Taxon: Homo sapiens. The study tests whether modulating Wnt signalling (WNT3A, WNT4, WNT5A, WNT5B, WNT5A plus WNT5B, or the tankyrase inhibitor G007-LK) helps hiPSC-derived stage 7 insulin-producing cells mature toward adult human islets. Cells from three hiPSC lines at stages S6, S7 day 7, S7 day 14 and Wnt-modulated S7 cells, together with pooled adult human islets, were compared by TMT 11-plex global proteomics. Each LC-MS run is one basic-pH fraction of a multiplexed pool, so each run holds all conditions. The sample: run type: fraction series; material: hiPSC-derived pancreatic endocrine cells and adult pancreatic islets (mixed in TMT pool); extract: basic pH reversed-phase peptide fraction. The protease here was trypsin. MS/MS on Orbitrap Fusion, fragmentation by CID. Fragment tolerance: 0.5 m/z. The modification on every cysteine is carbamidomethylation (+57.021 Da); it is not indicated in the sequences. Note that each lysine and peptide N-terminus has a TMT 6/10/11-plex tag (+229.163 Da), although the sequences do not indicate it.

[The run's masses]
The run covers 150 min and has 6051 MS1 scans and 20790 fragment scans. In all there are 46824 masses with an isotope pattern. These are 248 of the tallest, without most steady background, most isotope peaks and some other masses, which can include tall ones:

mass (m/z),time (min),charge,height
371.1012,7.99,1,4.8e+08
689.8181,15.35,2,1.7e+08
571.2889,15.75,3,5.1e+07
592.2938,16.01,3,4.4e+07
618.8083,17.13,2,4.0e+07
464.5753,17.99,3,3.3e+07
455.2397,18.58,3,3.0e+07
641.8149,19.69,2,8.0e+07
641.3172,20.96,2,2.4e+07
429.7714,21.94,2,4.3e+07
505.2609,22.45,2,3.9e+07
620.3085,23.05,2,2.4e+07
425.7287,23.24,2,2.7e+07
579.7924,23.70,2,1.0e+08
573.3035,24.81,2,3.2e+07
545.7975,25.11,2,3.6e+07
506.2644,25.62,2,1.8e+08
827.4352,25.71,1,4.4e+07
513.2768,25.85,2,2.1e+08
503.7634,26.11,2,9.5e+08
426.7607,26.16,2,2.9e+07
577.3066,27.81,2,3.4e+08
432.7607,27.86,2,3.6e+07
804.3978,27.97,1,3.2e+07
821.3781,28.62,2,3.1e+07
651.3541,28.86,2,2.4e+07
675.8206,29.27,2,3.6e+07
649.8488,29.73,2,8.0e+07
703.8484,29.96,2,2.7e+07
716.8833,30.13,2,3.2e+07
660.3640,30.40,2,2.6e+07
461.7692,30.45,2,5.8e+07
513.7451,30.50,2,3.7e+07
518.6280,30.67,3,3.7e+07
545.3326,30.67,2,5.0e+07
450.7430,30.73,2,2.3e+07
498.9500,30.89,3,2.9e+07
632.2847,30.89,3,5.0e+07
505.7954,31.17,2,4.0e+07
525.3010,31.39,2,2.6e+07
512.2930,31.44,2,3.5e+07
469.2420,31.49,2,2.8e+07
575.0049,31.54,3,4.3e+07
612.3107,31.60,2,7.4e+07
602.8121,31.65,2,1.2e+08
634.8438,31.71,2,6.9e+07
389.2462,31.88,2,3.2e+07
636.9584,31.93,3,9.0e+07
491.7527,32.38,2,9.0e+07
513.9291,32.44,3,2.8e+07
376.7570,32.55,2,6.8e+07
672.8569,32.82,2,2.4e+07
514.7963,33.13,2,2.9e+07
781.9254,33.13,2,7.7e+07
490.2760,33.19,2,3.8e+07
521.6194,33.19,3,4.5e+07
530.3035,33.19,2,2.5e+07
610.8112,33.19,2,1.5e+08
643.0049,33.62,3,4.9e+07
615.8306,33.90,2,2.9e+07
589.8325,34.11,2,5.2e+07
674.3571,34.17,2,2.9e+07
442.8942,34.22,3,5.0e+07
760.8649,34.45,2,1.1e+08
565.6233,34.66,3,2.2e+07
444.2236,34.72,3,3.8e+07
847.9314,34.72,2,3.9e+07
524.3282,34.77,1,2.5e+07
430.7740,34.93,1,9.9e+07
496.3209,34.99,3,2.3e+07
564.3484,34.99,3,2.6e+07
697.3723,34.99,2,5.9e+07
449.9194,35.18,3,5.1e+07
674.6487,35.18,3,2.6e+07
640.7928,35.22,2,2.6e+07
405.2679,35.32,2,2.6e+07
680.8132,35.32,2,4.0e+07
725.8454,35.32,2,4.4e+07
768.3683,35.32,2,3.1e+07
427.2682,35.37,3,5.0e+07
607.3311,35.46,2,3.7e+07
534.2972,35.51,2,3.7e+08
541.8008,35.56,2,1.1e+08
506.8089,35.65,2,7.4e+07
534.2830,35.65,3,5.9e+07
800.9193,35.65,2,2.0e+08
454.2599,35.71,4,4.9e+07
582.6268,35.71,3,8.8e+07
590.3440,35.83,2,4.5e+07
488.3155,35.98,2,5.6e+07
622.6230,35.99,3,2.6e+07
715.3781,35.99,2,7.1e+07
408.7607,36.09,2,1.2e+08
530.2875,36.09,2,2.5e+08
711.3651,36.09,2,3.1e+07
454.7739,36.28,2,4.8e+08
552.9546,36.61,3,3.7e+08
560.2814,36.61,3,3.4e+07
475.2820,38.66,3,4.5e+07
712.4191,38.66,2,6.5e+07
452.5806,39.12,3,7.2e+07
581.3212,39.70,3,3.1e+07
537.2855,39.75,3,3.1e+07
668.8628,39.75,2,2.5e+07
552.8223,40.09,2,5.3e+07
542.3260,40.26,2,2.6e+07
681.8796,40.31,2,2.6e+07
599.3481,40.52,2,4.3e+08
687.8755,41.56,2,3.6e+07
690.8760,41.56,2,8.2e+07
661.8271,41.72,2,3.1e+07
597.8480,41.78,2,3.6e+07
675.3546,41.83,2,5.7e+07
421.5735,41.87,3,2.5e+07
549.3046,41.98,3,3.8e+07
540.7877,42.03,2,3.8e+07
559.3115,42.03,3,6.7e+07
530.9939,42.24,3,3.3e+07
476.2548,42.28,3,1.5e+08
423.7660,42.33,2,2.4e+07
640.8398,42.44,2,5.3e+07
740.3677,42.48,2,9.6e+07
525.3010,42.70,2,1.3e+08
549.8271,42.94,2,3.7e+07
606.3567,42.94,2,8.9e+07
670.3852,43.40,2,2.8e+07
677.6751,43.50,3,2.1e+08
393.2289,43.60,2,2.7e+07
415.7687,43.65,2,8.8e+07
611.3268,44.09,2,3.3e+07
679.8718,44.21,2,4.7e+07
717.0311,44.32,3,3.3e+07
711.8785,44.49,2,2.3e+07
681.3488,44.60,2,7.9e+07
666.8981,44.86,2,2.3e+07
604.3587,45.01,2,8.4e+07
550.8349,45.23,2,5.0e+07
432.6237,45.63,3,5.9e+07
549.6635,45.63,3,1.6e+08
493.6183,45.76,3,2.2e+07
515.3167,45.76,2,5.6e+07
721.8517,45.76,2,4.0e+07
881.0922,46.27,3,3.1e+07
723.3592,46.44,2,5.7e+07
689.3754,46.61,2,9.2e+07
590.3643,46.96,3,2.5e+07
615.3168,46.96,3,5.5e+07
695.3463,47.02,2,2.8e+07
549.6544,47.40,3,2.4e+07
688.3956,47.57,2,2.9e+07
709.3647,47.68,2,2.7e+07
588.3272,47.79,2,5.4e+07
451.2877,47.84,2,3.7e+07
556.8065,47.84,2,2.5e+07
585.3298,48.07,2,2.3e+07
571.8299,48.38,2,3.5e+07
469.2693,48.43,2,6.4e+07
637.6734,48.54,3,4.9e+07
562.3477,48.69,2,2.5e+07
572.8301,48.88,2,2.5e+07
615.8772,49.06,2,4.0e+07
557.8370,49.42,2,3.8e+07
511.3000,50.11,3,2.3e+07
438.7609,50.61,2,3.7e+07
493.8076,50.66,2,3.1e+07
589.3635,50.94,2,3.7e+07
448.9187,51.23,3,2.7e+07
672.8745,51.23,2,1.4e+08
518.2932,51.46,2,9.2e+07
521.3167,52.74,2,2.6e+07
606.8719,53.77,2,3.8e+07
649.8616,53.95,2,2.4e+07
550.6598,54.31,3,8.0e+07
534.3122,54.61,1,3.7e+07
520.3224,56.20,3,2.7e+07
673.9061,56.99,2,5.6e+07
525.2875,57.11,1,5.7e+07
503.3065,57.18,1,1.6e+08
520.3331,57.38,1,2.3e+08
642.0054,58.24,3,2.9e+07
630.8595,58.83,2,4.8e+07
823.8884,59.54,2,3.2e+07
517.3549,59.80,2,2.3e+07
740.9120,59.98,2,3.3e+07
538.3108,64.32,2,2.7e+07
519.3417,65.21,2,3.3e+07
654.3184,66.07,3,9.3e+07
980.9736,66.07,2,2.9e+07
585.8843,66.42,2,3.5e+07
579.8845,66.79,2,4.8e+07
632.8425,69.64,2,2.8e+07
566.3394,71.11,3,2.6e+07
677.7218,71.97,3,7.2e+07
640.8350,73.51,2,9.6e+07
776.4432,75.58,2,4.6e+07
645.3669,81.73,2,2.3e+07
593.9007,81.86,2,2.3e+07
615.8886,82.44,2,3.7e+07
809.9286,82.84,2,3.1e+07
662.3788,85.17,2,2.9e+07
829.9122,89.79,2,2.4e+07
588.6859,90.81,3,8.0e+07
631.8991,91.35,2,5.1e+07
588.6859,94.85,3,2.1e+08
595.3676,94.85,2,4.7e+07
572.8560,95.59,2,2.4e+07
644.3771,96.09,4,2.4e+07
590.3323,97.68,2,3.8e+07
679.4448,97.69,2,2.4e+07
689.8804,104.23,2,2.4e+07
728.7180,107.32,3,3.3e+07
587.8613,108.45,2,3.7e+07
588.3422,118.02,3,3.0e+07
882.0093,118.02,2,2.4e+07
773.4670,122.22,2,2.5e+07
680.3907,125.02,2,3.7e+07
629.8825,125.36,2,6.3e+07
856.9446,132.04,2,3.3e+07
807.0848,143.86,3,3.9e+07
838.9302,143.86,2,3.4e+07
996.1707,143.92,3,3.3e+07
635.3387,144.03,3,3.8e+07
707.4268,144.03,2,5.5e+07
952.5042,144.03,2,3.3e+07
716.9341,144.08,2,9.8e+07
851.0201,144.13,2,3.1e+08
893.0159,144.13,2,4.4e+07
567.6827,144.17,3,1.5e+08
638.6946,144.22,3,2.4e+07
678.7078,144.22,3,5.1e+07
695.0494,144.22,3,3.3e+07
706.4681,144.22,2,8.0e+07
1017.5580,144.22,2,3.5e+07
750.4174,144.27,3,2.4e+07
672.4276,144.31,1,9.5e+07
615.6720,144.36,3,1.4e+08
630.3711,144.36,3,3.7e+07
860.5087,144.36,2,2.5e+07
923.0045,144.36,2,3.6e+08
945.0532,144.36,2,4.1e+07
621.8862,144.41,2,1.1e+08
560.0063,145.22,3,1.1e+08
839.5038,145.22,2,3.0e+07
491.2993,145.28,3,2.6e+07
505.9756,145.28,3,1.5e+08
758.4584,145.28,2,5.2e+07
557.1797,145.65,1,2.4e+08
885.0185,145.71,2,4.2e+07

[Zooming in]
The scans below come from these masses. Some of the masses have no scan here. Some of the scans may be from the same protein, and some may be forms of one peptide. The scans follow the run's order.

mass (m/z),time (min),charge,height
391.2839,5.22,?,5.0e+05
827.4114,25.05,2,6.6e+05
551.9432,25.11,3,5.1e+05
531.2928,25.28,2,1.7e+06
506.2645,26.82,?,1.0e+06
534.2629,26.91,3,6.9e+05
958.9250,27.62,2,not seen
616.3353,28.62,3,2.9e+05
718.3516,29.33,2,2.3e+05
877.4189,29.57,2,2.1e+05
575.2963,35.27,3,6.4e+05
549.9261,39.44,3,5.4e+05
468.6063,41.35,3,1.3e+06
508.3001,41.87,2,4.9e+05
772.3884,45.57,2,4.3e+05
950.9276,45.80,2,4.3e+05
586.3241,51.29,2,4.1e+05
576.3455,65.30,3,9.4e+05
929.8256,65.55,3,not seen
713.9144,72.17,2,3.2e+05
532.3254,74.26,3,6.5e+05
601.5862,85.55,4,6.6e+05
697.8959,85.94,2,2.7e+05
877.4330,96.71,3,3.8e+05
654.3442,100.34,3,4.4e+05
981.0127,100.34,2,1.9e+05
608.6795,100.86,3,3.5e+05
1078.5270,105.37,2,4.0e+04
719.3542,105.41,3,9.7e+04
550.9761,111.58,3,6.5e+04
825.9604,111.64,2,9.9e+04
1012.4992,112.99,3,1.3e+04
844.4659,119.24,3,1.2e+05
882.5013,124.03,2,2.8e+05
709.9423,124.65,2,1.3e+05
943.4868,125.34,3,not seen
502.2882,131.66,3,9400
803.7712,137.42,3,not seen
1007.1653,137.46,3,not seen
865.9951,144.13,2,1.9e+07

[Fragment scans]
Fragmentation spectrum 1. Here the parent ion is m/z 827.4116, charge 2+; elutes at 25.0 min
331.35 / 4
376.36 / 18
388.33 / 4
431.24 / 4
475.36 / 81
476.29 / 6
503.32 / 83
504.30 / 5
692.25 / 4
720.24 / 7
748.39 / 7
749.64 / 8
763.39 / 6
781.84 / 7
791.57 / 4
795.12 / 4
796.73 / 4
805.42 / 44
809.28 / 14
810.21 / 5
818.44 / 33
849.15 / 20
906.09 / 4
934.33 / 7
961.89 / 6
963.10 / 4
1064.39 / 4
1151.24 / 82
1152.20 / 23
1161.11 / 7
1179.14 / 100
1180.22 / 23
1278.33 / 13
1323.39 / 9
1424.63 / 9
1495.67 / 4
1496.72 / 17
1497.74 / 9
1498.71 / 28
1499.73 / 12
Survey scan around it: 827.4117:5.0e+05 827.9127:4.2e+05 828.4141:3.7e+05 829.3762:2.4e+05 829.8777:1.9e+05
Fragment annotation: {"y1 +K": 376.36, "y2 +V": 475.36, "y5 +GTD": 748.39, "y6 +G": 805.42, "y7 +E": 934.33, "y9 +GC": 1151.24, "y11 +GD": 1323.39, "b1 +T": 331.35, "b2 +G": 388.33, "b3 +D": 503.32, "b5 +GC": 720.24, "b6 +E": 849.15, "b7 +G": 906.09, "b9 +GT": 1064.39, "b10 +D": 1179.14, "b11 +V": 1278.33, "a5": 692.25, "prec-H2O 2+": 818.44, "y2 isotope": 476.29, "b3 isotope": 504.30, "y9 isotope": 1152.20, "b10 isotope": 1180.22}
Sequences that fit:
1. TGDGCEGGTDVK: 99%

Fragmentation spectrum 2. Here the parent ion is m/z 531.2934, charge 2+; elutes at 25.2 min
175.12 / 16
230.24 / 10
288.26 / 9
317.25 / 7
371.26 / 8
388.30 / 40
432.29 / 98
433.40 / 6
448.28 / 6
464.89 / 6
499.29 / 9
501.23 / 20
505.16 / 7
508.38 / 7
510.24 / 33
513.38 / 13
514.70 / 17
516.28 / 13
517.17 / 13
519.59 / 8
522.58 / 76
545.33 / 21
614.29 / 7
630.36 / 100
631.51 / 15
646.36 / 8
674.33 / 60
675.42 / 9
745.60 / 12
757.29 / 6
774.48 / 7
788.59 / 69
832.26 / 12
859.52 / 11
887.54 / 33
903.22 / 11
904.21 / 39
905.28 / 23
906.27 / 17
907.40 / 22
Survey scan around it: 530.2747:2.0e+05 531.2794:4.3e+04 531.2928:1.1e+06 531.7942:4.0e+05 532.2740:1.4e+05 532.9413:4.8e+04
Fragment annotation: {"y1 +R": 175.12, "y3 +NV": 388.30, "y4 +E": 517.17, "y5 +L": 630.36, "b1 +S": 317.25, "b2 +D": 432.29, "b3 +L": 545.33, "b4 +E": 674.33, "b5 +N": 788.59, "b6 +V": 887.54, "y3-NH3": 371.26, "y4-H2O": 499.29, "a4": 646.36, "a6": 859.52, "prec-H2O 2+": 522.58, "b2 isotope": 433.40, "y5 isotope": 631.51, "b4 isotope": 675.42}
Sequences that fit:
1. SDLENVR: 99%

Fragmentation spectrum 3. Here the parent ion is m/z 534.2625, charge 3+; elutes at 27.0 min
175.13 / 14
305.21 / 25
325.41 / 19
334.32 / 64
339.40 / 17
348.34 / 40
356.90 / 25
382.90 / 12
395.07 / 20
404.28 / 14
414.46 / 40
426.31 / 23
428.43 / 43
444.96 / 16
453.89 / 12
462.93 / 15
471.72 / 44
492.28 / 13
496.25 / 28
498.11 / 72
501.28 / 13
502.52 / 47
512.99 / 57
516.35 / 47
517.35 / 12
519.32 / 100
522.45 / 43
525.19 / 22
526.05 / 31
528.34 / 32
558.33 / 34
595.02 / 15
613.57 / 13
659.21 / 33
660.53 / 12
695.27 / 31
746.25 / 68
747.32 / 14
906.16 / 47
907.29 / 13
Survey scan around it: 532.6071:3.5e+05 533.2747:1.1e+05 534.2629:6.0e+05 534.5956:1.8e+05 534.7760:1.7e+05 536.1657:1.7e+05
Fragment annotation: {"y1 +R": 175.13, "y3 +YG": 395.07, "y4 +T": 496.25, "y5 +Y": 659.21, "y6 +S": 746.25, "y7 +C": 906.16, "y7 2+": 453.89, "y8 2+ +H": 522.45, "b3 +IQS": 558.33, "b4 +H": 695.27, "b4 2+": 348.34, "b5 2+ +C": 428.43, "b6 2+ +S": 471.72, "b6-H2O 2+": 462.93, "prec-H2O 3+": 528.34, "y6 isotope": 747.32, "y7 isotope": 907.29}
Sequences that fit:
1. IQSHCSYTYGR: 99%

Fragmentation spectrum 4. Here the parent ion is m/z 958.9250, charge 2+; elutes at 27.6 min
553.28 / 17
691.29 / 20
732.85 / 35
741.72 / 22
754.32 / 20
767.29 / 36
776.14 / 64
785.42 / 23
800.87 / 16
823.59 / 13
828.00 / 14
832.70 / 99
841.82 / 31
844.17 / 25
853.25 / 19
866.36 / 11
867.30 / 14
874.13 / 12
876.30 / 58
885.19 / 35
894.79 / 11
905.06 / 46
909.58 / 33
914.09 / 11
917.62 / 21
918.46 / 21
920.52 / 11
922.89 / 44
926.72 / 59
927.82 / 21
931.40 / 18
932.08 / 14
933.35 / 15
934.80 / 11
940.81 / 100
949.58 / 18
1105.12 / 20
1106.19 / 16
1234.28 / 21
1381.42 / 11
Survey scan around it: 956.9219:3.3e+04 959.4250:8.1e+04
Fragment annotation: {"b6": 933.35, "b8 +GD": 1105.12, "b8 2+": 553.28, "b9 +E": 1234.28, "b10 +M[Oxidation]": 1381.42, "b10 2+": 691.29, "b11 2+ +T": 741.72, "b12 2+ +S": 785.42, "b13 2+ +L": 841.82, "b14 2+ +S": 885.19, "prec-H2O 2+": 949.58, "b8 isotope": 1106.19}
Sequences that fit:
1. YHTSQSGDEM[Oxidation]TSLSE: 99%

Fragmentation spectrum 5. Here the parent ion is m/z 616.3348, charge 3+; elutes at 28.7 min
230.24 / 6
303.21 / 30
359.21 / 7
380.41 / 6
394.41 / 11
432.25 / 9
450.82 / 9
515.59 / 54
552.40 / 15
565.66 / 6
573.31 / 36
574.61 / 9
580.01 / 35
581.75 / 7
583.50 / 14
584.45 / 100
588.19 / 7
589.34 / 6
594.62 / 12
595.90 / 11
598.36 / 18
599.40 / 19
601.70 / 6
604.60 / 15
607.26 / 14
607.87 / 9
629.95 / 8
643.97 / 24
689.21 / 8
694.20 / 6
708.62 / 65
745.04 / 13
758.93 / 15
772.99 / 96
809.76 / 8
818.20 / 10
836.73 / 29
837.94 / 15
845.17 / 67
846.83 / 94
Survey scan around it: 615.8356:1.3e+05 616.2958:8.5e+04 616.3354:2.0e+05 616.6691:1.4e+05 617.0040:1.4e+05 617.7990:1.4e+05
Fragment annotation: {"y2 +QR": 303.21, "y3 +E": 432.25, "y5 +QE": 689.21, "y6 +E": 818.20, "y10 2+": 745.04, "b1 +E": 359.21, "b3 2+ +AK": 394.41, "b4 2+ +I": 450.82, "b5 2+ +E": 515.59, "b6 2+ +E": 580.01, "b7 2+ +Q": 643.97, "b8 2+ +E": 708.62, "b9 2+ +E": 772.99}
Sequences that fit:
1. EAKIEEQEEQR: 99%

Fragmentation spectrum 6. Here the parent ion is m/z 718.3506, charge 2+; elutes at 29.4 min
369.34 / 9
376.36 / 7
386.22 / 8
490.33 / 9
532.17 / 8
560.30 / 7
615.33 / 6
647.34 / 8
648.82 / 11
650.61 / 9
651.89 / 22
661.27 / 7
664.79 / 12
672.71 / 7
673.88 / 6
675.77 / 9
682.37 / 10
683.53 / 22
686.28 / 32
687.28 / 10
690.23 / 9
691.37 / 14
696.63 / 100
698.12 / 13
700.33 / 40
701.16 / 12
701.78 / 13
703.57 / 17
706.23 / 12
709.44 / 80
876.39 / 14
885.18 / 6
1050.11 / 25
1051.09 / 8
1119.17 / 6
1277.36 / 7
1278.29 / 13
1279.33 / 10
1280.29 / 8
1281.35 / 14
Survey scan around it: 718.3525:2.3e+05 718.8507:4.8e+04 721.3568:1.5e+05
Fragment annotation: {"y4": 386.22, "y6 +TQ": 615.33, "y8 +TC": 876.39, "b3 +SGW": 560.30, "b4 +T": 661.27, "a3 or y9 2+": 532.17, "prec-H2O 2+": 709.44}
Sequences that fit:
1. SGWTCTQPGGR: 99%

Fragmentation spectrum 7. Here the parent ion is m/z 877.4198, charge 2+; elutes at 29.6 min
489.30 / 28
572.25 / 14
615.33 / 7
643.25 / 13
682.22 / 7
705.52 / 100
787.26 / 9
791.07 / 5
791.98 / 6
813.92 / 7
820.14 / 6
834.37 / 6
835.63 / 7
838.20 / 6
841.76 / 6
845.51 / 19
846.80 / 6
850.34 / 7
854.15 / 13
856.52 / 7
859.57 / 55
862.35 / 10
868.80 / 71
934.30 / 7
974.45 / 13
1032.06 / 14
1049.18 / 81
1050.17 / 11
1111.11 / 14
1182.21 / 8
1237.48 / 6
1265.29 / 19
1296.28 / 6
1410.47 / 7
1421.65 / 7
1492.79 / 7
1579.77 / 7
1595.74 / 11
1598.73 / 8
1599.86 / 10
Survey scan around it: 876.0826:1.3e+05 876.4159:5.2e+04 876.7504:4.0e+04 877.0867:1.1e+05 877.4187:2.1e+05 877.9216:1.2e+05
Fragment annotation: {"y5": 489.30, "y8 +DSE": 820.14, "y11 +GSF": 1111.11, "y14 +NNA": 1410.47, "b3 +NNN": 572.25, "b4 +A": 643.25, "b6 +GS": 787.26, "b7 +F": 934.30, "b8 +D": 1049.18, "b10 +SE": 1265.29, "b12 +GV": 1421.65, "b13 +A": 1492.79, "b14 +S": 1579.77, "b5-H2O": 682.22, "a4": 615.33, "a10": 1237.48, "y7 or y14 2+": 705.52, "prec-H2O 2+": 868.80, "b8 isotope": 1050.17}
Sequences that fit:
1. NNNAGSFDSEGVASR: 99%

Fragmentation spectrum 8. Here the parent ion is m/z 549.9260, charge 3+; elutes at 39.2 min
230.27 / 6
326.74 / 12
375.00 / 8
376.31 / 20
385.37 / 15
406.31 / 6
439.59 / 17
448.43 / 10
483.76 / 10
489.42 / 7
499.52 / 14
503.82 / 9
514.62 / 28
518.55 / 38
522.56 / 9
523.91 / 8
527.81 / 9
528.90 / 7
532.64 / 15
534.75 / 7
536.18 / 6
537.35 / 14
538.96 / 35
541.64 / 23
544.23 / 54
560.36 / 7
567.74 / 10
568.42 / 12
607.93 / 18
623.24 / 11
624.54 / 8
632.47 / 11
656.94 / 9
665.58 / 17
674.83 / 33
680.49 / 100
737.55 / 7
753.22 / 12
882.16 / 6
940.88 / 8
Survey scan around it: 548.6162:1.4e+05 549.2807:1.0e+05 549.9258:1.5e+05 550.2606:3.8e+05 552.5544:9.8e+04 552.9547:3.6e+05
Fragment annotation: {"y3 +PLR": 385.37, "y4 +E": 514.62, "y7 2+ +EN[Deamidated]H": 448.43, "b2 +CF": 537.35, "b3 +S": 624.54, "b4 +E": 753.22, "b6 2+ +EN[Deamidated]": 499.52, "b7 2+ +H": 567.74, "b8 2+ +E": 632.47, "b9 2+ +P": 680.49, "b10 2+ +L": 737.55, "y6-H2O 2+": 375.00, "y8-H2O 2+": 503.82, "prec-H2O 3+": 544.23}
Sequences that fit:
1. CFSEEN[Deamidated]HEPLR: 85%

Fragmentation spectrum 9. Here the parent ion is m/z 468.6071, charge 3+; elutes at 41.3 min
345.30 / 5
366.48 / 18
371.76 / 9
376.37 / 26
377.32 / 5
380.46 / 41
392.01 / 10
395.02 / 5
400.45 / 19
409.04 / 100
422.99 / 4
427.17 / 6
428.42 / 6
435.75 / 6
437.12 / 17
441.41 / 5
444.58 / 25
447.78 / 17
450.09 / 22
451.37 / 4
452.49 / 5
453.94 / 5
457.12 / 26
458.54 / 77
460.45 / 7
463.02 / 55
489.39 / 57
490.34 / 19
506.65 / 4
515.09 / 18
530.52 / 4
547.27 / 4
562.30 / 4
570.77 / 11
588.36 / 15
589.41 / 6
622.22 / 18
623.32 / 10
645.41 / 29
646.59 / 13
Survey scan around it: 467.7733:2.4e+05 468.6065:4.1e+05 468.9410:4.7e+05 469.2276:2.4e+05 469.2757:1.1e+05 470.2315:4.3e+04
Fragment annotation: {"y1 +K": 376.37, "y2 +L": 489.39, "y3 +V": 588.36, "y4 +G": 645.41, "y5 2+ +H": 392.01, "b1 +D": 345.30, "b3 +YN": 622.22, "b4 2+ +H": 380.46, "b5 2+ +G": 409.04, "b6 2+ +V": 458.54, "y1 isotope": 377.32, "y2 isotope": 490.34, "y3 isotope": 589.41, "y4 isotope": 646.59}
Sequences that fit:
1. DYNHGVLK: 99%

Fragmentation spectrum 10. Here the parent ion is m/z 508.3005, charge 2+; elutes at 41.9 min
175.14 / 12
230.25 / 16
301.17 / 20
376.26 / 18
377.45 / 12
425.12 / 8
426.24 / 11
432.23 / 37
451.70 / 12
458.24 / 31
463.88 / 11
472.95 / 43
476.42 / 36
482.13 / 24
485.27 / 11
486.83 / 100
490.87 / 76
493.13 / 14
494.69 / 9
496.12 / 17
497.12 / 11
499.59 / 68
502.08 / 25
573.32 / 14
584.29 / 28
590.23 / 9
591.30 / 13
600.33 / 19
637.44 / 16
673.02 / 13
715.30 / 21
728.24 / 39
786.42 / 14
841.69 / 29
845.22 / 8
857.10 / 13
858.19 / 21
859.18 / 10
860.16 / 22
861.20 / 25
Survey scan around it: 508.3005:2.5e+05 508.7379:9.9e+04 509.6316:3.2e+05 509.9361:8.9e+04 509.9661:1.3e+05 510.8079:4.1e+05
Fragment annotation: {"y1 +R": 175.14, "y5": 584.29, "y6 +M": 715.30, "b1 +A": 301.17, "b2 +M": 432.23, "b4 +PA": 600.33, "b5 +Q": 728.24, "prec-H2O 2+": 499.59}
Sequences that fit:
1. AMPAQLR: 99%

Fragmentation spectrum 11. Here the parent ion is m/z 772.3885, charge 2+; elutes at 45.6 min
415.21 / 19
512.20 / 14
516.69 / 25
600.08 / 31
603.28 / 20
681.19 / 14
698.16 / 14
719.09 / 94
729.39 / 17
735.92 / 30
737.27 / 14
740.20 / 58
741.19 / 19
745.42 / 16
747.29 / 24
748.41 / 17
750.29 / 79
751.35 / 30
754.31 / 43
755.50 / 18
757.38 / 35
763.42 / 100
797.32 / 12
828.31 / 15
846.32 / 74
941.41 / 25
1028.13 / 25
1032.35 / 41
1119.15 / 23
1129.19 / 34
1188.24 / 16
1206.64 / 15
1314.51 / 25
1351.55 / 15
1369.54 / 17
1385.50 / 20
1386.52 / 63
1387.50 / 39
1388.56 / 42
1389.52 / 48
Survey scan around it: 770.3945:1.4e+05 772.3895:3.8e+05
Fragment annotation: {"y4": 512.20, "y5 +W": 698.16, "y6 +V": 797.32, "y8 +GS": 941.41, "y9 +S": 1028.13, "y10 +T": 1129.19, "b2 +GQ": 415.21, "b4 +TS": 603.28, "b6 +GS": 747.29, "b7 +V": 846.32, "b8 +W": 1032.35, "b10 +SS": 1206.64, "b11 +Y": 1369.54, "y5-NH3": 681.19, "b6-H2O": 729.39, "b7-H2O": 828.31, "b11-H2O": 1351.55, "prec-H2O 2+": 763.42}
Sequences that fit:
1. GQTSGSVWSSYR: 99%

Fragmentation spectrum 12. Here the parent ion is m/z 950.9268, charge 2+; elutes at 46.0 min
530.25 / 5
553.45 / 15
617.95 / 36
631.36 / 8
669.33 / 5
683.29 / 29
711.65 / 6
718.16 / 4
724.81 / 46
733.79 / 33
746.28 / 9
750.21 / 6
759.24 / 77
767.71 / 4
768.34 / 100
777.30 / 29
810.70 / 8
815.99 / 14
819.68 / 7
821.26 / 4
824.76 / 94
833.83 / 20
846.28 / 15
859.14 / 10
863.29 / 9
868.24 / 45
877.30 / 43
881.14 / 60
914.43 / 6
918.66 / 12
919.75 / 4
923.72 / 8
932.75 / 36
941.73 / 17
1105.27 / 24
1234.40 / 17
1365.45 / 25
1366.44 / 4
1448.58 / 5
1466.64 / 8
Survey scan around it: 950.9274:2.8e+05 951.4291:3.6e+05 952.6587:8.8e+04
Relative to scan 4, the neutral mass is about 16.00 Da lighter. Shared peaks include that scan's b8, b8 2+ and b9. Shifted by that mass, divided by the ion's charge: scan 4's b10 to 1365.45, b10 2+ to 683.29, b11 2+ to 733.79, b12 2+ to 777.30, b13 2+ to 833.83.
Fragment annotation: {"b2 +YH": 530.25, "b3 +T": 631.36, "b4 +S": 718.16, "b5 +Q": 846.28, "b8 +SGD": 1105.27, "b8 2+": 553.45, "b9 +E": 1234.40, "b9 2+": 617.95, "b10 +M": 1365.45, "b10 2+": 683.29, "b11 +T": 1466.64, "b11 2+": 733.79, "b12 2+ +S": 777.30, "b13 2+ +L": 833.83, "b14 2+ +S": 877.30, "b11-H2O": 1448.58, "prec-H2O 2+": 941.73, "b10 isotope": 1366.44}
Sequences that fit:
1. YHTSQSGDEMTSLSE: 99%

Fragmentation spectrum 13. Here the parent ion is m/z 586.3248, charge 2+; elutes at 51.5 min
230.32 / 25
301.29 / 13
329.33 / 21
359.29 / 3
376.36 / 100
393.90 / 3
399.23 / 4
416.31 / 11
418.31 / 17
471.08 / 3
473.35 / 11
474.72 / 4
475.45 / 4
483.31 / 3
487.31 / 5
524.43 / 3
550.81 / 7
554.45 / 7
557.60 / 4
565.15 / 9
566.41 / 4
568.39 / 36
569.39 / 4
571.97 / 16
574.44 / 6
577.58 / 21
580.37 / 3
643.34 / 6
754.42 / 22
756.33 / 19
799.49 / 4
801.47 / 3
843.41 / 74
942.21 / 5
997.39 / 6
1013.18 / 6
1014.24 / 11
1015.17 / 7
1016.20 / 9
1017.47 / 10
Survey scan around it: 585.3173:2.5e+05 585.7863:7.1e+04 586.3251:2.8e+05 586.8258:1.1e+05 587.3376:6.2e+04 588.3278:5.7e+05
Fragment annotation: {"y3 +WGR": 418.31, "y7": 843.41, "b1 +V": 329.33, "b3 +PQ": 554.45, "b5 +AE": 754.42, "b7 +WG": 997.39, "a1": 301.29, "prec-H2O 2+": 577.58}
Sequences that fit:
1. VPQAEWGR: 90%

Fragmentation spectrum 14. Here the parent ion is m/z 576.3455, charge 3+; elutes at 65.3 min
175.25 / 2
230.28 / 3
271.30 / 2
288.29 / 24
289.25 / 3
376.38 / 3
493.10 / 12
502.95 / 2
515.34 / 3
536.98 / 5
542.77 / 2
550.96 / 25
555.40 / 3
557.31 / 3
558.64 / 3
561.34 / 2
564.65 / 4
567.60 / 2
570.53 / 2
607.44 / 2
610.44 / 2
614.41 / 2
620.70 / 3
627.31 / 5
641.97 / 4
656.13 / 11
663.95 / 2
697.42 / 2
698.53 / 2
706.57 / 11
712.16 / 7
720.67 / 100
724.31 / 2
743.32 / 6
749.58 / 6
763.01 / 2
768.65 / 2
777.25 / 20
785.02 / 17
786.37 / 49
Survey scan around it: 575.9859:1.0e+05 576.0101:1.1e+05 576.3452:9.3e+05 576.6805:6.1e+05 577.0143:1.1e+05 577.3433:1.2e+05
Fragment annotation: {"y2 +LR": 288.29, "y5 +PLE": 627.31, "y6 2+ +K": 493.10, "y7 2+ +E": 557.31, "b3 +GNN": 515.34, "b5 +VE": 743.32, "b6 2+ +K": 550.96, "b8 2+ +PL": 656.13, "b9 2+ +E": 720.67, "b10 2+ +L": 777.25}
Sequences that fit:
1. GNNVEKPLELR: 99%

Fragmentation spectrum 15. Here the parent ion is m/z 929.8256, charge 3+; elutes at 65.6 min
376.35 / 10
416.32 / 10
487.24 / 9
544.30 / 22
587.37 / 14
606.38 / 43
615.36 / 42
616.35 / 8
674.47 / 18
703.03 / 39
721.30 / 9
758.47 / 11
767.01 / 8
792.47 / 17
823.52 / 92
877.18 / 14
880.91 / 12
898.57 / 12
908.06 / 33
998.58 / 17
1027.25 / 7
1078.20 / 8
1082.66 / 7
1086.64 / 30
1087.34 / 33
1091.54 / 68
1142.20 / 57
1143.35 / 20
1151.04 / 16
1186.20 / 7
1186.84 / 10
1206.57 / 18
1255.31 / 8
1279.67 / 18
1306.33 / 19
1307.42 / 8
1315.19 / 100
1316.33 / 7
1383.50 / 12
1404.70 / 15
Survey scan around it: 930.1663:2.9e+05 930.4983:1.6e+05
Fragment annotation: {"y1 +K": 376.35, "y3 +TE": 606.38, "y4 +D": 721.30, "y5 +A": 792.47, "y8 2+ +PTK": 674.47, "y9 +G": 1404.70, "y9 2+": 703.03, "y10 2+ +Q": 767.01, "y11 2+ +I": 823.52, "y12 2+ +D": 880.91, "y16 2+": 1087.34, "y18 2+ +GA": 1151.04, "y19 2+ +A": 1186.84, "b2 +GE": 416.32, "b3 +A": 487.24, "b4 +G": 544.30, "b5 +A": 615.36, "b8 +PGE": 898.57, "b9 +E": 1027.25, "b12 +DIQ": 1383.50, "b16 2+": 998.58, "b18 2+ +AD": 1091.54, "b19 2+ +T": 1142.20, "b20 2+ +E": 1206.57, "y16-H2O 2+": 1078.20, "b18-H2O 2+": 1082.66, "a5": 587.37, "b5 isotope": 616.35}
Sequences that fit:
1. GEAGAPGEEDIQGPTKADTEK: 99%

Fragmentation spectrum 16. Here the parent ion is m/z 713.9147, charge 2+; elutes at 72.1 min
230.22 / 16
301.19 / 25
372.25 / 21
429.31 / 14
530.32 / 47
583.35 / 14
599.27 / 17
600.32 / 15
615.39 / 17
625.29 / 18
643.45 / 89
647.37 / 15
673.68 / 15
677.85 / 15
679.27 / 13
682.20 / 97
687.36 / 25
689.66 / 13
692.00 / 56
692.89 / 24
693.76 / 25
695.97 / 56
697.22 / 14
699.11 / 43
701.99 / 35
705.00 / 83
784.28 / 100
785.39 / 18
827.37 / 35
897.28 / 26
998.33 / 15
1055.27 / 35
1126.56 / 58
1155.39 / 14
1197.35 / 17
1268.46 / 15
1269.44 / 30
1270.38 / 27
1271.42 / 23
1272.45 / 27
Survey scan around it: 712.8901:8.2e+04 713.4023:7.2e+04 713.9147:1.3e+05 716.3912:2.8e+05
Fragment annotation: {"y6": 687.36, "y7 +P": 784.28, "y8 +L": 897.28, "y9 +T": 998.33, "y10 +G": 1055.27, "y11 +A": 1126.56, "b1 +A": 301.19, "b2 +A": 372.25, "b3 +G": 429.31, "b4 +T": 530.32, "b5 +L": 643.45, "b7 +PS": 827.37, "y5-NH3": 583.35, "b5-H2O": 625.29, "a5": 615.39, "prec-H2O 2+": 705.00, "y7 isotope": 785.39}
Sequences that fit:
1. AAGTLPSPQSLR: 99%

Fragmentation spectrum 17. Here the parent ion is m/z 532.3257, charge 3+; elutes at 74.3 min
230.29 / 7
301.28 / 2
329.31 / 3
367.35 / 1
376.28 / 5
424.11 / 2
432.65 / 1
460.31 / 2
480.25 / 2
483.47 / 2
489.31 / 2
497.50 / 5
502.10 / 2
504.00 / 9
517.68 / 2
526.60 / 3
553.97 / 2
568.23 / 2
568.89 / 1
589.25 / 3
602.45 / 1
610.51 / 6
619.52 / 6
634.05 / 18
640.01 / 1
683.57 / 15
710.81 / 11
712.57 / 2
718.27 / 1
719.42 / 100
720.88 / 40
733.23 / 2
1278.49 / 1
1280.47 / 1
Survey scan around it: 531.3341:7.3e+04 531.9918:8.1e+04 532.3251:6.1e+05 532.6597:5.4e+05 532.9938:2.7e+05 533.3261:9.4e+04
Fragment annotation: {"y1 +K": 376.28, "y4 2+ +CLK": 504.00, "y5 2+ +E": 568.23, "y6 2+ +M": 634.05, "b1 +V": 329.31, "b2 +M": 460.31, "b3 +E": 589.25, "b6 2+ +CLK": 610.51, "prec-H2O 3+": 526.60}
Sequences that fit:
1. VMECLKK: 99%

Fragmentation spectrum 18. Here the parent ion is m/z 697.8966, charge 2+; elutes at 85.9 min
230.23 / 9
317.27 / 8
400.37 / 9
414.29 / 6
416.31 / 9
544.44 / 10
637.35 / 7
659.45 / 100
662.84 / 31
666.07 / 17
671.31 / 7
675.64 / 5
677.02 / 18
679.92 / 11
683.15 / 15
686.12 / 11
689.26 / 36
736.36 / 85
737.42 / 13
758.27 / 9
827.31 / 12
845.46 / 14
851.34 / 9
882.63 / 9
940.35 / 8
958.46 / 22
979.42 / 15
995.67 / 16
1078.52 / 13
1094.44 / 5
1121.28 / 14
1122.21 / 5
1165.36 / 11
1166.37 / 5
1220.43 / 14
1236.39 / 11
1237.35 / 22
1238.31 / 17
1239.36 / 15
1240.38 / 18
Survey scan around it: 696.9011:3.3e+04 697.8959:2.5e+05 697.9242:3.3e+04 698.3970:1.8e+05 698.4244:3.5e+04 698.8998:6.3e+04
Fragment annotation: {"y5": 637.35, "y6 +V": 736.36, "y7 +D": 851.34, "y8 +Q": 979.42, "y9 +V": 1078.52, "b1 +S": 317.27, "b2 +V": 416.31, "b3 +Q": 544.44, "b4 +D": 659.45, "b5 +V": 758.27, "b6 +S": 845.46, "b7 +L": 958.46, "b9 +YV": 1220.43, "b6-H2O": 827.31, "b7-H2O": 940.35, "prec-H2O 2+": 689.26, "y6 isotope": 737.42}
Sequences that fit:
1. SVQDVSLYVR: 99%

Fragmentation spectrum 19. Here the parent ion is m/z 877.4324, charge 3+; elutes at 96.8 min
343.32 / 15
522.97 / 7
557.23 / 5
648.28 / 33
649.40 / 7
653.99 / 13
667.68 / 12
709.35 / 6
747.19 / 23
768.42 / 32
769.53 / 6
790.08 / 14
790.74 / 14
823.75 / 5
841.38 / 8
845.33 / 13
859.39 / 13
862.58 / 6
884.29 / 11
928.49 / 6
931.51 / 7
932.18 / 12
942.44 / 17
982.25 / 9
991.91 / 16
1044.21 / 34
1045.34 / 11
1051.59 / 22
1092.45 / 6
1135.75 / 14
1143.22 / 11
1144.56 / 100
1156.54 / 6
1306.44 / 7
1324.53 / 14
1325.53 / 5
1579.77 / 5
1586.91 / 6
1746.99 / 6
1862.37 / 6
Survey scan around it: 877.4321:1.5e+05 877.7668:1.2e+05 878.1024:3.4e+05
Fragment annotation: {"y7": 648.28, "y8 +V": 747.19, "y9 +H": 884.29, "y10 +C": 1044.21, "y10 2+": 522.97, "y11 +V": 1143.22, "y12 +Y": 1306.44, "y15 +SGE": 1579.77, "y15 2+": 790.74, "y18 2+ +PAD": 932.18, "y19 2+ +T": 982.25, "y22 2+ +PQV": 1144.56, "b1 +I": 343.32, "b5": 768.42, "b8 +PAD": 1051.59, "b11 +SGE": 1324.53, "b13 +YV": 1586.91, "b15 2+ +CH": 942.44, "b16 2+ +V": 991.91, "b18 2+ +SN": 1092.45, "b20 2+ +GA": 1156.54, "y13-H2O 2+": 709.35, "y12 2+ or b11-H2O 2+": 653.99, "y22-H2O 2+ or y22-NH3 2+": 1135.75, "y7 isotope": 649.40, "b5 isotope": 769.53, "y10 isotope": 1045.34, "b11 isotope": 1325.53}
Sequences that fit:
1. IPQVTPADSGEYVCHVSNGAGSR: 99%

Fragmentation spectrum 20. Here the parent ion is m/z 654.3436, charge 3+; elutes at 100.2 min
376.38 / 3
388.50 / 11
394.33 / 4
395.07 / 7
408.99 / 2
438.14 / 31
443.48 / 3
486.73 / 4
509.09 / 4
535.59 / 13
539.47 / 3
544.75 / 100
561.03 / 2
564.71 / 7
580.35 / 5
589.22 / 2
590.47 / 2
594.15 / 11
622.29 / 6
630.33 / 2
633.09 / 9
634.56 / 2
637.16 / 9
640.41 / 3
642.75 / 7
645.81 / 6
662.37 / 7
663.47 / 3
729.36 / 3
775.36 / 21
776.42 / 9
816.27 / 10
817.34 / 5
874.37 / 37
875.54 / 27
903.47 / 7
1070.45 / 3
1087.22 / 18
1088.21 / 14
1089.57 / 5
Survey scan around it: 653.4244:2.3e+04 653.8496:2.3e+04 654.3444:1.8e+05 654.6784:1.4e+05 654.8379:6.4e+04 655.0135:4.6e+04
Fragment annotation: {"y7": 816.27, "y8 +S": 903.47, "y10 +PS": 1087.22, "y10 2+": 544.75, "y11 2+ +V": 594.15, "b4": 662.37, "b5 +I": 775.36, "b6 +V": 874.37, "b6 2+": 438.14, "y10-H2O 2+ or y10-NH3 2+": 535.59, "b5 isotope": 776.42, "y7 isotope": 817.34, "b6 isotope": 875.54, "y10 isotope": 1088.21}
Sequences that fit:
1. STPFIVPSSPTEQEGR: 90%

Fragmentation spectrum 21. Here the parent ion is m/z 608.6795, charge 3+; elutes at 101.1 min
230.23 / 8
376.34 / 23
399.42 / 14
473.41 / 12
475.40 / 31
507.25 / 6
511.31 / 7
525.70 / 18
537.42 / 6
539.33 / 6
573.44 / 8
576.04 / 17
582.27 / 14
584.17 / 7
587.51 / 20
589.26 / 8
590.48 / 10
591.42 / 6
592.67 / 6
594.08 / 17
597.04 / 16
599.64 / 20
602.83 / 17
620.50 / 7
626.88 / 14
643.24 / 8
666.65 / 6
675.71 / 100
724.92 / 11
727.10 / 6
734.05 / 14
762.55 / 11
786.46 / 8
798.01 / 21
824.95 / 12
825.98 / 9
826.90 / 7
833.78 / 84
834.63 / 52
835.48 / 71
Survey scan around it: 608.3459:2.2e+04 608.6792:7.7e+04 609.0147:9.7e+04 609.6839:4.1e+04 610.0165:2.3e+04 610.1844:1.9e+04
Fragment annotation: {"y1 +K": 376.34, "y2 +V": 475.40, "y3 +D": 590.48, "y7 2+": 507.25, "y9 2+ +LL": 620.50, "y11 2+ +NV": 727.10, "y12 2+ +A": 762.55, "b8 2+": 525.70, "b9 2+ +Q": 589.26, "b11 2+ +GD": 675.71, "b12 2+ +V": 724.92, "y3-NH3": 573.44, "prec-H2O 3+": 602.83}
Sequences that fit:
1. AANVLLSEQGDVK + a sodium ion in place of a proton (+21.982 Da) (site open): 40%

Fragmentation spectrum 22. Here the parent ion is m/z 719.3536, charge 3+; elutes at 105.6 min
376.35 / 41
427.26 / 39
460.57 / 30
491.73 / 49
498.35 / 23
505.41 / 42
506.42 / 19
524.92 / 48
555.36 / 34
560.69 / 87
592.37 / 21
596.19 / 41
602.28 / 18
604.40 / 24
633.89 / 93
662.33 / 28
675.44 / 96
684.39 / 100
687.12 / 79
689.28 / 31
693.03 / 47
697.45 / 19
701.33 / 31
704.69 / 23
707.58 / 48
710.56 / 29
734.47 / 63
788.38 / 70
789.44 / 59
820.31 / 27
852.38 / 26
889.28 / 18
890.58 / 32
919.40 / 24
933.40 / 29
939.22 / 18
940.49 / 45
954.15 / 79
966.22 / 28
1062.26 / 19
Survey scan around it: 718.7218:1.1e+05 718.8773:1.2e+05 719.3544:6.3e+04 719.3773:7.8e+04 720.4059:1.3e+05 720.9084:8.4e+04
Fragment annotation: {"y6": 689.28, "y7 +Y": 852.38, "y8 +N": 966.22, "y13 2+": 704.69, "b3 +EEN": 602.28, "b5 +FA": 820.31, "b6 +V": 919.40, "b8 2+ +EA": 560.69, "b9 2+ +A": 596.19, "b11 2+ +NY": 734.47, "b15-H2O 2+": 954.15}
Sequences that fit:
1. EENFAVEAANYQDTIGR: 90%

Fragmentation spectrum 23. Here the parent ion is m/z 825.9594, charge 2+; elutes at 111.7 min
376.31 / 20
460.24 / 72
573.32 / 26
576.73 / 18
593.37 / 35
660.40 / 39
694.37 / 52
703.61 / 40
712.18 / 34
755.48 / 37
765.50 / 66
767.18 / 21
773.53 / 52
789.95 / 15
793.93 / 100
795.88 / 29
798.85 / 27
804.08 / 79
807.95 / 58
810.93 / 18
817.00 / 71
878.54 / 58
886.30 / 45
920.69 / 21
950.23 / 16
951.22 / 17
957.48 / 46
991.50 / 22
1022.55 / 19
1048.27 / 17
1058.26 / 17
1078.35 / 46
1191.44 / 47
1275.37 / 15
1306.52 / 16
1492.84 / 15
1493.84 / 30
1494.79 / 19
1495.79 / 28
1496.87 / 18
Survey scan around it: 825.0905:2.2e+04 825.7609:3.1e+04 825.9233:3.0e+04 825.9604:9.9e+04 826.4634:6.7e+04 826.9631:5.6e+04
Fragment annotation: {"y1 +K": 376.31, "y3 +GC": 593.37, "y4 +T": 694.37, "y5 +A": 765.50, "y6 +L": 878.54, "y7 +I": 991.50, "y8 +S": 1078.35, "y9 +I": 1191.44, "y10 +D": 1306.52, "b2 +DD": 460.24, "b3 +I": 573.32, "b4 +S": 660.40, "b5 +I": 773.53, "b6 +L": 886.30, "b7 +A": 957.48, "b5-H2O": 755.48, "prec-H2O 2+": 817.00}
Sequences that fit:
1. DDISILATGCK: 99%

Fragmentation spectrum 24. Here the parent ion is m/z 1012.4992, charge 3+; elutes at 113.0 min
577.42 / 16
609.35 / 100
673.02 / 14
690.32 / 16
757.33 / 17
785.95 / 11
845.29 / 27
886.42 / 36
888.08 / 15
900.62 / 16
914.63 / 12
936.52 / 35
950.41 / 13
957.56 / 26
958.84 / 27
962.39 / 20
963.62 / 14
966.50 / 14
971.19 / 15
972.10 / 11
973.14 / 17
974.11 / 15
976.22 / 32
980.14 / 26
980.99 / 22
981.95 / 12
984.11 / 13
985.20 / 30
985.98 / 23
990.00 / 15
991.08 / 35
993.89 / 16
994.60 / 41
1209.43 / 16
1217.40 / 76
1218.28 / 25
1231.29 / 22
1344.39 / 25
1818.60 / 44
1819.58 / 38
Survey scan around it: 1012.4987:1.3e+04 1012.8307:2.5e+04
Fragment annotation: {"y4": 690.32, "y6 +PV": 886.42, "y7 +S": 973.14, "y9 +PM[Oxidation]": 1217.40, "y9 2+": 609.35, "b6": 888.08, "b9 +NTQ": 1231.29, "b10 +I": 1344.39, "b13 2+ +EDT": 845.29, "b14 +E": 1818.60, "b7-H2O": 984.11, "b7-NH3": 985.20, "b12-H2O 2+": 785.95, "b14-H2O 2+": 900.62, "y9 isotope": 1218.28, "b14 isotope": 1819.58}
Sequences that fit:
1. IDEDGENTQIEDTEPM[Oxidation]SPVLNSK: 90%

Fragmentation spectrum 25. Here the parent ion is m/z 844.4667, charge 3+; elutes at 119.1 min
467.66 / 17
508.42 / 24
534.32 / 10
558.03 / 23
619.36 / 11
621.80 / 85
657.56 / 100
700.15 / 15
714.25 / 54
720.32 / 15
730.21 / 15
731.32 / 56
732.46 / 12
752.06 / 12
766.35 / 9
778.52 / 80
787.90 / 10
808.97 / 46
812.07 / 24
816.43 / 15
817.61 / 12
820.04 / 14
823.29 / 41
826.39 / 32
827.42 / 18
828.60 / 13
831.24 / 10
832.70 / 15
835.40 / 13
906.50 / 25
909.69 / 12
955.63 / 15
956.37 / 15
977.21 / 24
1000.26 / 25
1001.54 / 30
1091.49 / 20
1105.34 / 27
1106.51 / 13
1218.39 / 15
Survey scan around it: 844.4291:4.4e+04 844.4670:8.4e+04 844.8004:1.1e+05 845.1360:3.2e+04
Fragment annotation: {"y5": 534.32, "y7 +VS": 720.32, "y9 +EQ": 977.21, "y10 +Q": 1105.34, "y11 +I": 1218.39, "y15 2+": 823.29, "b5 2+": 508.42, "b6 2+ +V": 558.03, "b7 2+ +Q": 621.80, "b8 2+ +A": 657.56, "b9 2+ +I": 714.25, "b12 2+ +QEQ": 906.50, "b13 2+ +V": 956.37, "y8-NH3": 831.24, "y10 isotope": 1106.51}
Sequences that fit:
1. KVEAEVQAIQEQVSSQGSR: 99%

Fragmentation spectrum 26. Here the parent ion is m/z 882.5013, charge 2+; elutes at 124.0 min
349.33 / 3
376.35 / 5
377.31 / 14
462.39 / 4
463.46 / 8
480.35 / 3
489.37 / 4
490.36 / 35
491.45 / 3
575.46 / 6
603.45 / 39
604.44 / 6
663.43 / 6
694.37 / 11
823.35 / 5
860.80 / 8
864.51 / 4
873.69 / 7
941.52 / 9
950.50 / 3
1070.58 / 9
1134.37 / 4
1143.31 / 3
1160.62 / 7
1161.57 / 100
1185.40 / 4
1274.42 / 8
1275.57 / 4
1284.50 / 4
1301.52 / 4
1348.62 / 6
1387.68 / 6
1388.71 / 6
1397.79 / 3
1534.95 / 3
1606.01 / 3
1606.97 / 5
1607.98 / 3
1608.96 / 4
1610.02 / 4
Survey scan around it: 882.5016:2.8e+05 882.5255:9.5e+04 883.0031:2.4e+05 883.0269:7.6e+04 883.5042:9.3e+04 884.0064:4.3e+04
Fragment annotation: {"y1 +K": 376.35, "y2 +S": 463.46, "y4 +AE": 663.43, "y7 +ASQ[Deamidated]": 950.50, "y9 +PN": 1161.57, "y10 +I": 1274.42, "y11 +L": 1387.68, "y11 2+": 694.37, "b1 +F": 377.31, "b2 +L": 490.36, "b3 +I": 603.45, "b11": 1388.71, "a1": 349.33, "a2": 462.39, "prec-H2O 2+": 873.69, "b2 isotope": 491.45, "b3 isotope": 604.44, "y10 isotope": 1275.57}
Sequences that fit:
1. FLIPNASQ[Deamidated]AESK: 70%
2. FLIPN[Deamidated]ASQAESK: 25%
The doubt is over which residue is modified.

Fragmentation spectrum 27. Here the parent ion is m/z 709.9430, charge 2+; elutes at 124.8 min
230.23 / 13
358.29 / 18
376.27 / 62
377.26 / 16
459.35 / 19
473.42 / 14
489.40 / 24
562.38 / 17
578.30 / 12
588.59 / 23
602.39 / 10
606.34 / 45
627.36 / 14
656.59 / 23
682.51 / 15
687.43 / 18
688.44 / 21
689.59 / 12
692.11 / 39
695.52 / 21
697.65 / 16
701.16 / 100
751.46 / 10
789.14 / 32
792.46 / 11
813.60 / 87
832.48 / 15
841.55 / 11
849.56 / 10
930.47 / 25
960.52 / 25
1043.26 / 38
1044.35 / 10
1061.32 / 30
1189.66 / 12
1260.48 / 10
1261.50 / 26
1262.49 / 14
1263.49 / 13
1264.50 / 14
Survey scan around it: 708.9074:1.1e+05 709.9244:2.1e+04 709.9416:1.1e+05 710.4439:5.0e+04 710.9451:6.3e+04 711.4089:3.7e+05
Fragment annotation: {"y1 +K": 376.27, "y2 +L": 489.40, "y3 +I": 602.39, "y5 +PN": 813.60, "y6 +F": 960.52, "b2 +QT": 459.35, "b3 +F": 606.34, "b6 +PNI": 930.47, "a3": 578.30, "b1 or y1-H2O": 358.29, "prec-H2O 2+": 701.16, "y1 isotope": 377.26}
Sequences that fit:
1. QTFPNILK: 99%

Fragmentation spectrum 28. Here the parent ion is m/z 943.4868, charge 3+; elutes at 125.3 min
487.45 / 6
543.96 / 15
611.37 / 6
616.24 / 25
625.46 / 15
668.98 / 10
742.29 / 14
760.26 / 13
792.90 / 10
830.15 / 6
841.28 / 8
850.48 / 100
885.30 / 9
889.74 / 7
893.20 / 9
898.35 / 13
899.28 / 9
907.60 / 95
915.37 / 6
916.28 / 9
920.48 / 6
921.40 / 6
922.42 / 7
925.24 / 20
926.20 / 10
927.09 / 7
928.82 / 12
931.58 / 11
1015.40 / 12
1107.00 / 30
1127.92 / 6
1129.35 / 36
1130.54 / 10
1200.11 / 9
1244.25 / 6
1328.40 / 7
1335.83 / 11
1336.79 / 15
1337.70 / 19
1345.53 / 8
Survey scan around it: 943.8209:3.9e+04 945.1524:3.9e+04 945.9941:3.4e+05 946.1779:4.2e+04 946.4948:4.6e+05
Fragment annotation: {"y8": 760.26, "y11 +APS": 1015.40, "y12 +N": 1129.35, "y14 +TD": 1345.53, "y18 2+": 928.82, "y19 2+ +K": 1107.00, "y21 2+ +AD": 1200.11, "b4": 616.24, "b5 2+ +K": 487.45, "b6 2+ +I": 543.96, "b7 2+ +Y": 625.46, "b8 +S": 1336.79, "b8 2+": 668.98, "b10 2+ +FT": 792.90, "b11 2+ +D": 850.48, "b12 2+ +N": 907.60, "b11-H2O 2+": 841.28, "b12-H2O 2+": 898.35, "y8-H2O or b9 2+": 742.29, "y12 isotope": 1130.54}
Sequences that fit:
1. AEADKIYSFTDNAPSPSIGGSSR: 99%

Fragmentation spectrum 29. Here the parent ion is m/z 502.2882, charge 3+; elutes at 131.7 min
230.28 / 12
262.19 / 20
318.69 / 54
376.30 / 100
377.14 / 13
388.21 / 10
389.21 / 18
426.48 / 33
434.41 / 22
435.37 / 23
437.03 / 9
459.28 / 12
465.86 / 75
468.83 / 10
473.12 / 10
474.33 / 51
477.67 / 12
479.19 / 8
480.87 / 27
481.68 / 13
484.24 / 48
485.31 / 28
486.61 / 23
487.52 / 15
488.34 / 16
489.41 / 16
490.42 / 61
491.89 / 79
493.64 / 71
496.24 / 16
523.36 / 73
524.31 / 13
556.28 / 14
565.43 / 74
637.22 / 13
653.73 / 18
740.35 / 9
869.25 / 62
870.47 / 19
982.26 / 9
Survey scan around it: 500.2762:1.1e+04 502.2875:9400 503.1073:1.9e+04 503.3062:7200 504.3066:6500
Fragment annotation: {"y1 +K": 376.30, "y2 +M[Oxidation]": 523.36, "y2 2+": 262.19, "y3 2+ +L": 318.69, "b2 +FL": 490.42, "b4 +YS": 740.35, "b5 +E": 869.25, "b5 2+": 435.37, "b6 2+ +L": 491.89, "b5-H2O 2+ or y5 2+": 426.48, "y2 isotope": 524.31}
Sequences that fit:
1. FLYSELM[Oxidation]K: 99%

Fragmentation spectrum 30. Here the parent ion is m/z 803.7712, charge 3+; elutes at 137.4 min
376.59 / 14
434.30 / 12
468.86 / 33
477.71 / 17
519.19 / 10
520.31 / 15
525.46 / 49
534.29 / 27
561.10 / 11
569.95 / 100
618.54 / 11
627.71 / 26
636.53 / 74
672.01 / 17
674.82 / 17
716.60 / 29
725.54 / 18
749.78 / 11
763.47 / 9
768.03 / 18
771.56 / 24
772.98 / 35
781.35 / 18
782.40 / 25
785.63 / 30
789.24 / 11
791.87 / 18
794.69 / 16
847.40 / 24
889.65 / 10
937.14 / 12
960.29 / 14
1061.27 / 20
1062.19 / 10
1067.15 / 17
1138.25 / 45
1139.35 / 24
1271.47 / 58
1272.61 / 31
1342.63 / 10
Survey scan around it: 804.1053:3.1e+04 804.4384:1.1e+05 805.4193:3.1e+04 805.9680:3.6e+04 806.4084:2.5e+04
Fragment annotation: {"y5": 519.19, "y8 +NTI": 847.40, "y9 +L": 960.29, "y10 +T": 1061.27, "y12 +PI": 1271.47, "y12 2+": 636.53, "y13 +A": 1342.63, "y13 2+": 672.01, "y15 2+ +SL": 771.56, "b5 2+": 376.59, "b6 2+ +D": 434.30, "b7 2+ +S": 477.71, "b8 2+ +L": 534.29, "b9 +A": 1138.25, "b9 2+": 569.95, "b10 2+ +P": 618.54, "b11 2+ +I": 674.82, "b12 2+ +T": 725.54, "b15 2+ +LNT": 889.65, "b12-NH3 2+ or b12-H2O 2+": 716.60, "b8 or b19 2+": 1067.15, "y10 isotope": 1062.19, "b9 isotope": 1139.35, "y12 isotope": 1272.61}
Sequences that fit:
1. AEHANDSLAPITLNTITAATR: 99%

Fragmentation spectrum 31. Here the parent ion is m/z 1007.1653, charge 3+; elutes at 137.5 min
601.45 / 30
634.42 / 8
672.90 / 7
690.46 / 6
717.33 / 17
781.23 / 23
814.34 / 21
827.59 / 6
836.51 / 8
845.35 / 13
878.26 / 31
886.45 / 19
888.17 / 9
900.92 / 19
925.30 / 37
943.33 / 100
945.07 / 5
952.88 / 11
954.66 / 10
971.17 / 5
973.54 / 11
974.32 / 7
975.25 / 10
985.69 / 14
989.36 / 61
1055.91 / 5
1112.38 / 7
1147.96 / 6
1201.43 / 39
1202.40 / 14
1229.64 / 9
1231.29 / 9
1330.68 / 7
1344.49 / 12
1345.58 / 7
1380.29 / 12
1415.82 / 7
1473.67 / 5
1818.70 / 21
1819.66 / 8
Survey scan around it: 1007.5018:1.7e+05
Against scan 24, this peptide measures about 16.00 Da lighter. Shared peaks include that scan's b6, b9, b10, b13 2+, b14, y4, y6 and y7. Shifted by that mass, divided by the ion's charge: scan 24's y9 to 1201.43, y9 2+ to 601.45.
Fragment annotation: {"y4": 690.46, "y6 +PV": 886.45, "y7 +S": 973.54, "y9 +PM": 1201.43, "y9 2+": 601.45, "y10 +E": 1330.68, "b6": 888.17, "b9 +NTQ": 1231.29, "b10 +I": 1344.49, "b10 2+": 672.90, "b11 +E": 1473.67, "b13 2+ +DT": 845.35, "b14 +E": 1818.70, "b13-H2O 2+": 836.51, "b14-H2O 2+": 900.92, "y9 isotope": 1202.40, "b10 isotope": 1345.58, "b14 isotope": 1819.66}
Sequences that fit:
1. IDEDGENTQIEDTEPMSPVLNSK: 90%

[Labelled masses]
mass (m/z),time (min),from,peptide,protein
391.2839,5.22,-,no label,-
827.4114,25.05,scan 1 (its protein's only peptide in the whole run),TGDGCEGGTDVK,XAGE2 (rests on one peptide)
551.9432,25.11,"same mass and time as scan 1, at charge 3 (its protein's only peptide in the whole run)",TGDGCEGGTDVK,XAGE2 (rests on one peptide)
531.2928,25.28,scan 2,SDLENVR,SACS
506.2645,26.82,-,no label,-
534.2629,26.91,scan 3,IQSHCSYTYGR,MYO9B
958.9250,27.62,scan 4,YHTSQSGDEM[Oxidation]TSLSE,HSP90AB1
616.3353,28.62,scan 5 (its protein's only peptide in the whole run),EAKIEEQEEQR,EIF4G3 (rests on one peptide)
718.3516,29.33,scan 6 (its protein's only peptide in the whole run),SGWTCTQPGGR,TAFA5 (rests on one peptide)
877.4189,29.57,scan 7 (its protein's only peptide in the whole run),NNNAGSFDSEGVASR,COBL (rests on one peptide)
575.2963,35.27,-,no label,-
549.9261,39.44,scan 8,CFSEEN[Deamidated]HEPLR,VPS35
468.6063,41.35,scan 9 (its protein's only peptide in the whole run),DYNHGVLK,ARV1 (rests on one peptide)
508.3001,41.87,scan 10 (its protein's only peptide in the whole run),AMPAQLR,NSMCE4A (rests on one peptide)
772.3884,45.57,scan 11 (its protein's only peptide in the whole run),GQTSGSVWSSYR,DCAF15 (rests on one peptide)
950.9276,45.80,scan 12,YHTSQSGDEMTSLSE,HSP90AB1
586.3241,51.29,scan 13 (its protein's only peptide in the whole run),VPQAEWGR,ENGASE (rests on one peptide)
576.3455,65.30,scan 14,GNNVEKPLELR,DSG2
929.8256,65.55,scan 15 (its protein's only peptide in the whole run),GEAGAPGEEDIQGPTKADTEK,CHGB (rests on one peptide)
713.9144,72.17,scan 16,AAGTLPSPQSLR,MPP3
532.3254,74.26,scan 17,VMECLKK,VPS35
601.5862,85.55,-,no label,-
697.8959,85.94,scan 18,SVQDVSLYVR,SACS
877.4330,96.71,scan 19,IPQVTPADSGEYVCHVSNGAGSR,HSPG2
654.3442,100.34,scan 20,STPFIVPSSPTEQEGR,TP53BP1
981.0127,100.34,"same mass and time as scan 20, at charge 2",STPFIVPSSPTEQEGR,TP53BP1
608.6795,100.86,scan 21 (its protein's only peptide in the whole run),AANVLLSEQGDVK with a sodium ion in place of a proton (+21.982 Da); the site is not settled (only a guess),"STK25 (or a close relative), if the peptide is right (rests on one peptide)"
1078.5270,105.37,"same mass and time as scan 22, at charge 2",EENFAVEAANYQDTIGR,VIM
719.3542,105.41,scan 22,EENFAVEAANYQDTIGR,VIM
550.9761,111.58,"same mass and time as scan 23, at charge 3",DDISILATGCK,TP53BP1
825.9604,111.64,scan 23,DDISILATGCK,TP53BP1
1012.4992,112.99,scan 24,IDEDGENTQIEDTEPM[Oxidation]SPVLNSK,TP53BP1
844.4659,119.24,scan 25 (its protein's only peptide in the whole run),KVEAEVQAIQEQVSSQGSR,EMILIN3 (rests on one peptide)
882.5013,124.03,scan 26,FLIPNASQ[Deamidated]AESK (site uncertain),YWHAZ
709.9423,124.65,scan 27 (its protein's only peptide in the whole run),QTFPNILK,PLEKHM3 (rests on one peptide)
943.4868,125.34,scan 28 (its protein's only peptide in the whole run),AEADKIYSFTDNAPSPSIGGSSR,ZNF609 (rests on one peptide)
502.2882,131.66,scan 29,FLYSELM[Oxidation]K,ADAR
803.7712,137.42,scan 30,AEHANDSLAPITLNTITAATR,ETFA
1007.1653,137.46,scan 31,IDEDGENTQIEDTEPMSPVLNSK,TP53BP1
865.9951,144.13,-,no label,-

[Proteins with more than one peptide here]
- Scans 2 and 18: 2 peptides of Sacsin (SACS, Q9NZJ4). These scans cover residues 312-321 and 3897-3903 of its 4579 residues.
- Scans 8 and 17: 2 peptides of Vacuolar protein sorting-associated protein 35 (VPS35, Q96QK1). These scans cover residues 640-650 and 696-702 of its 796 residues.
- Scans 20, 23, 24 and 31: 3 peptides of TP53-binding protein 1 (TP53BP1, Q12888). These scans cover residues 372-387, 536-558 and 595-605 of its 1972 residues.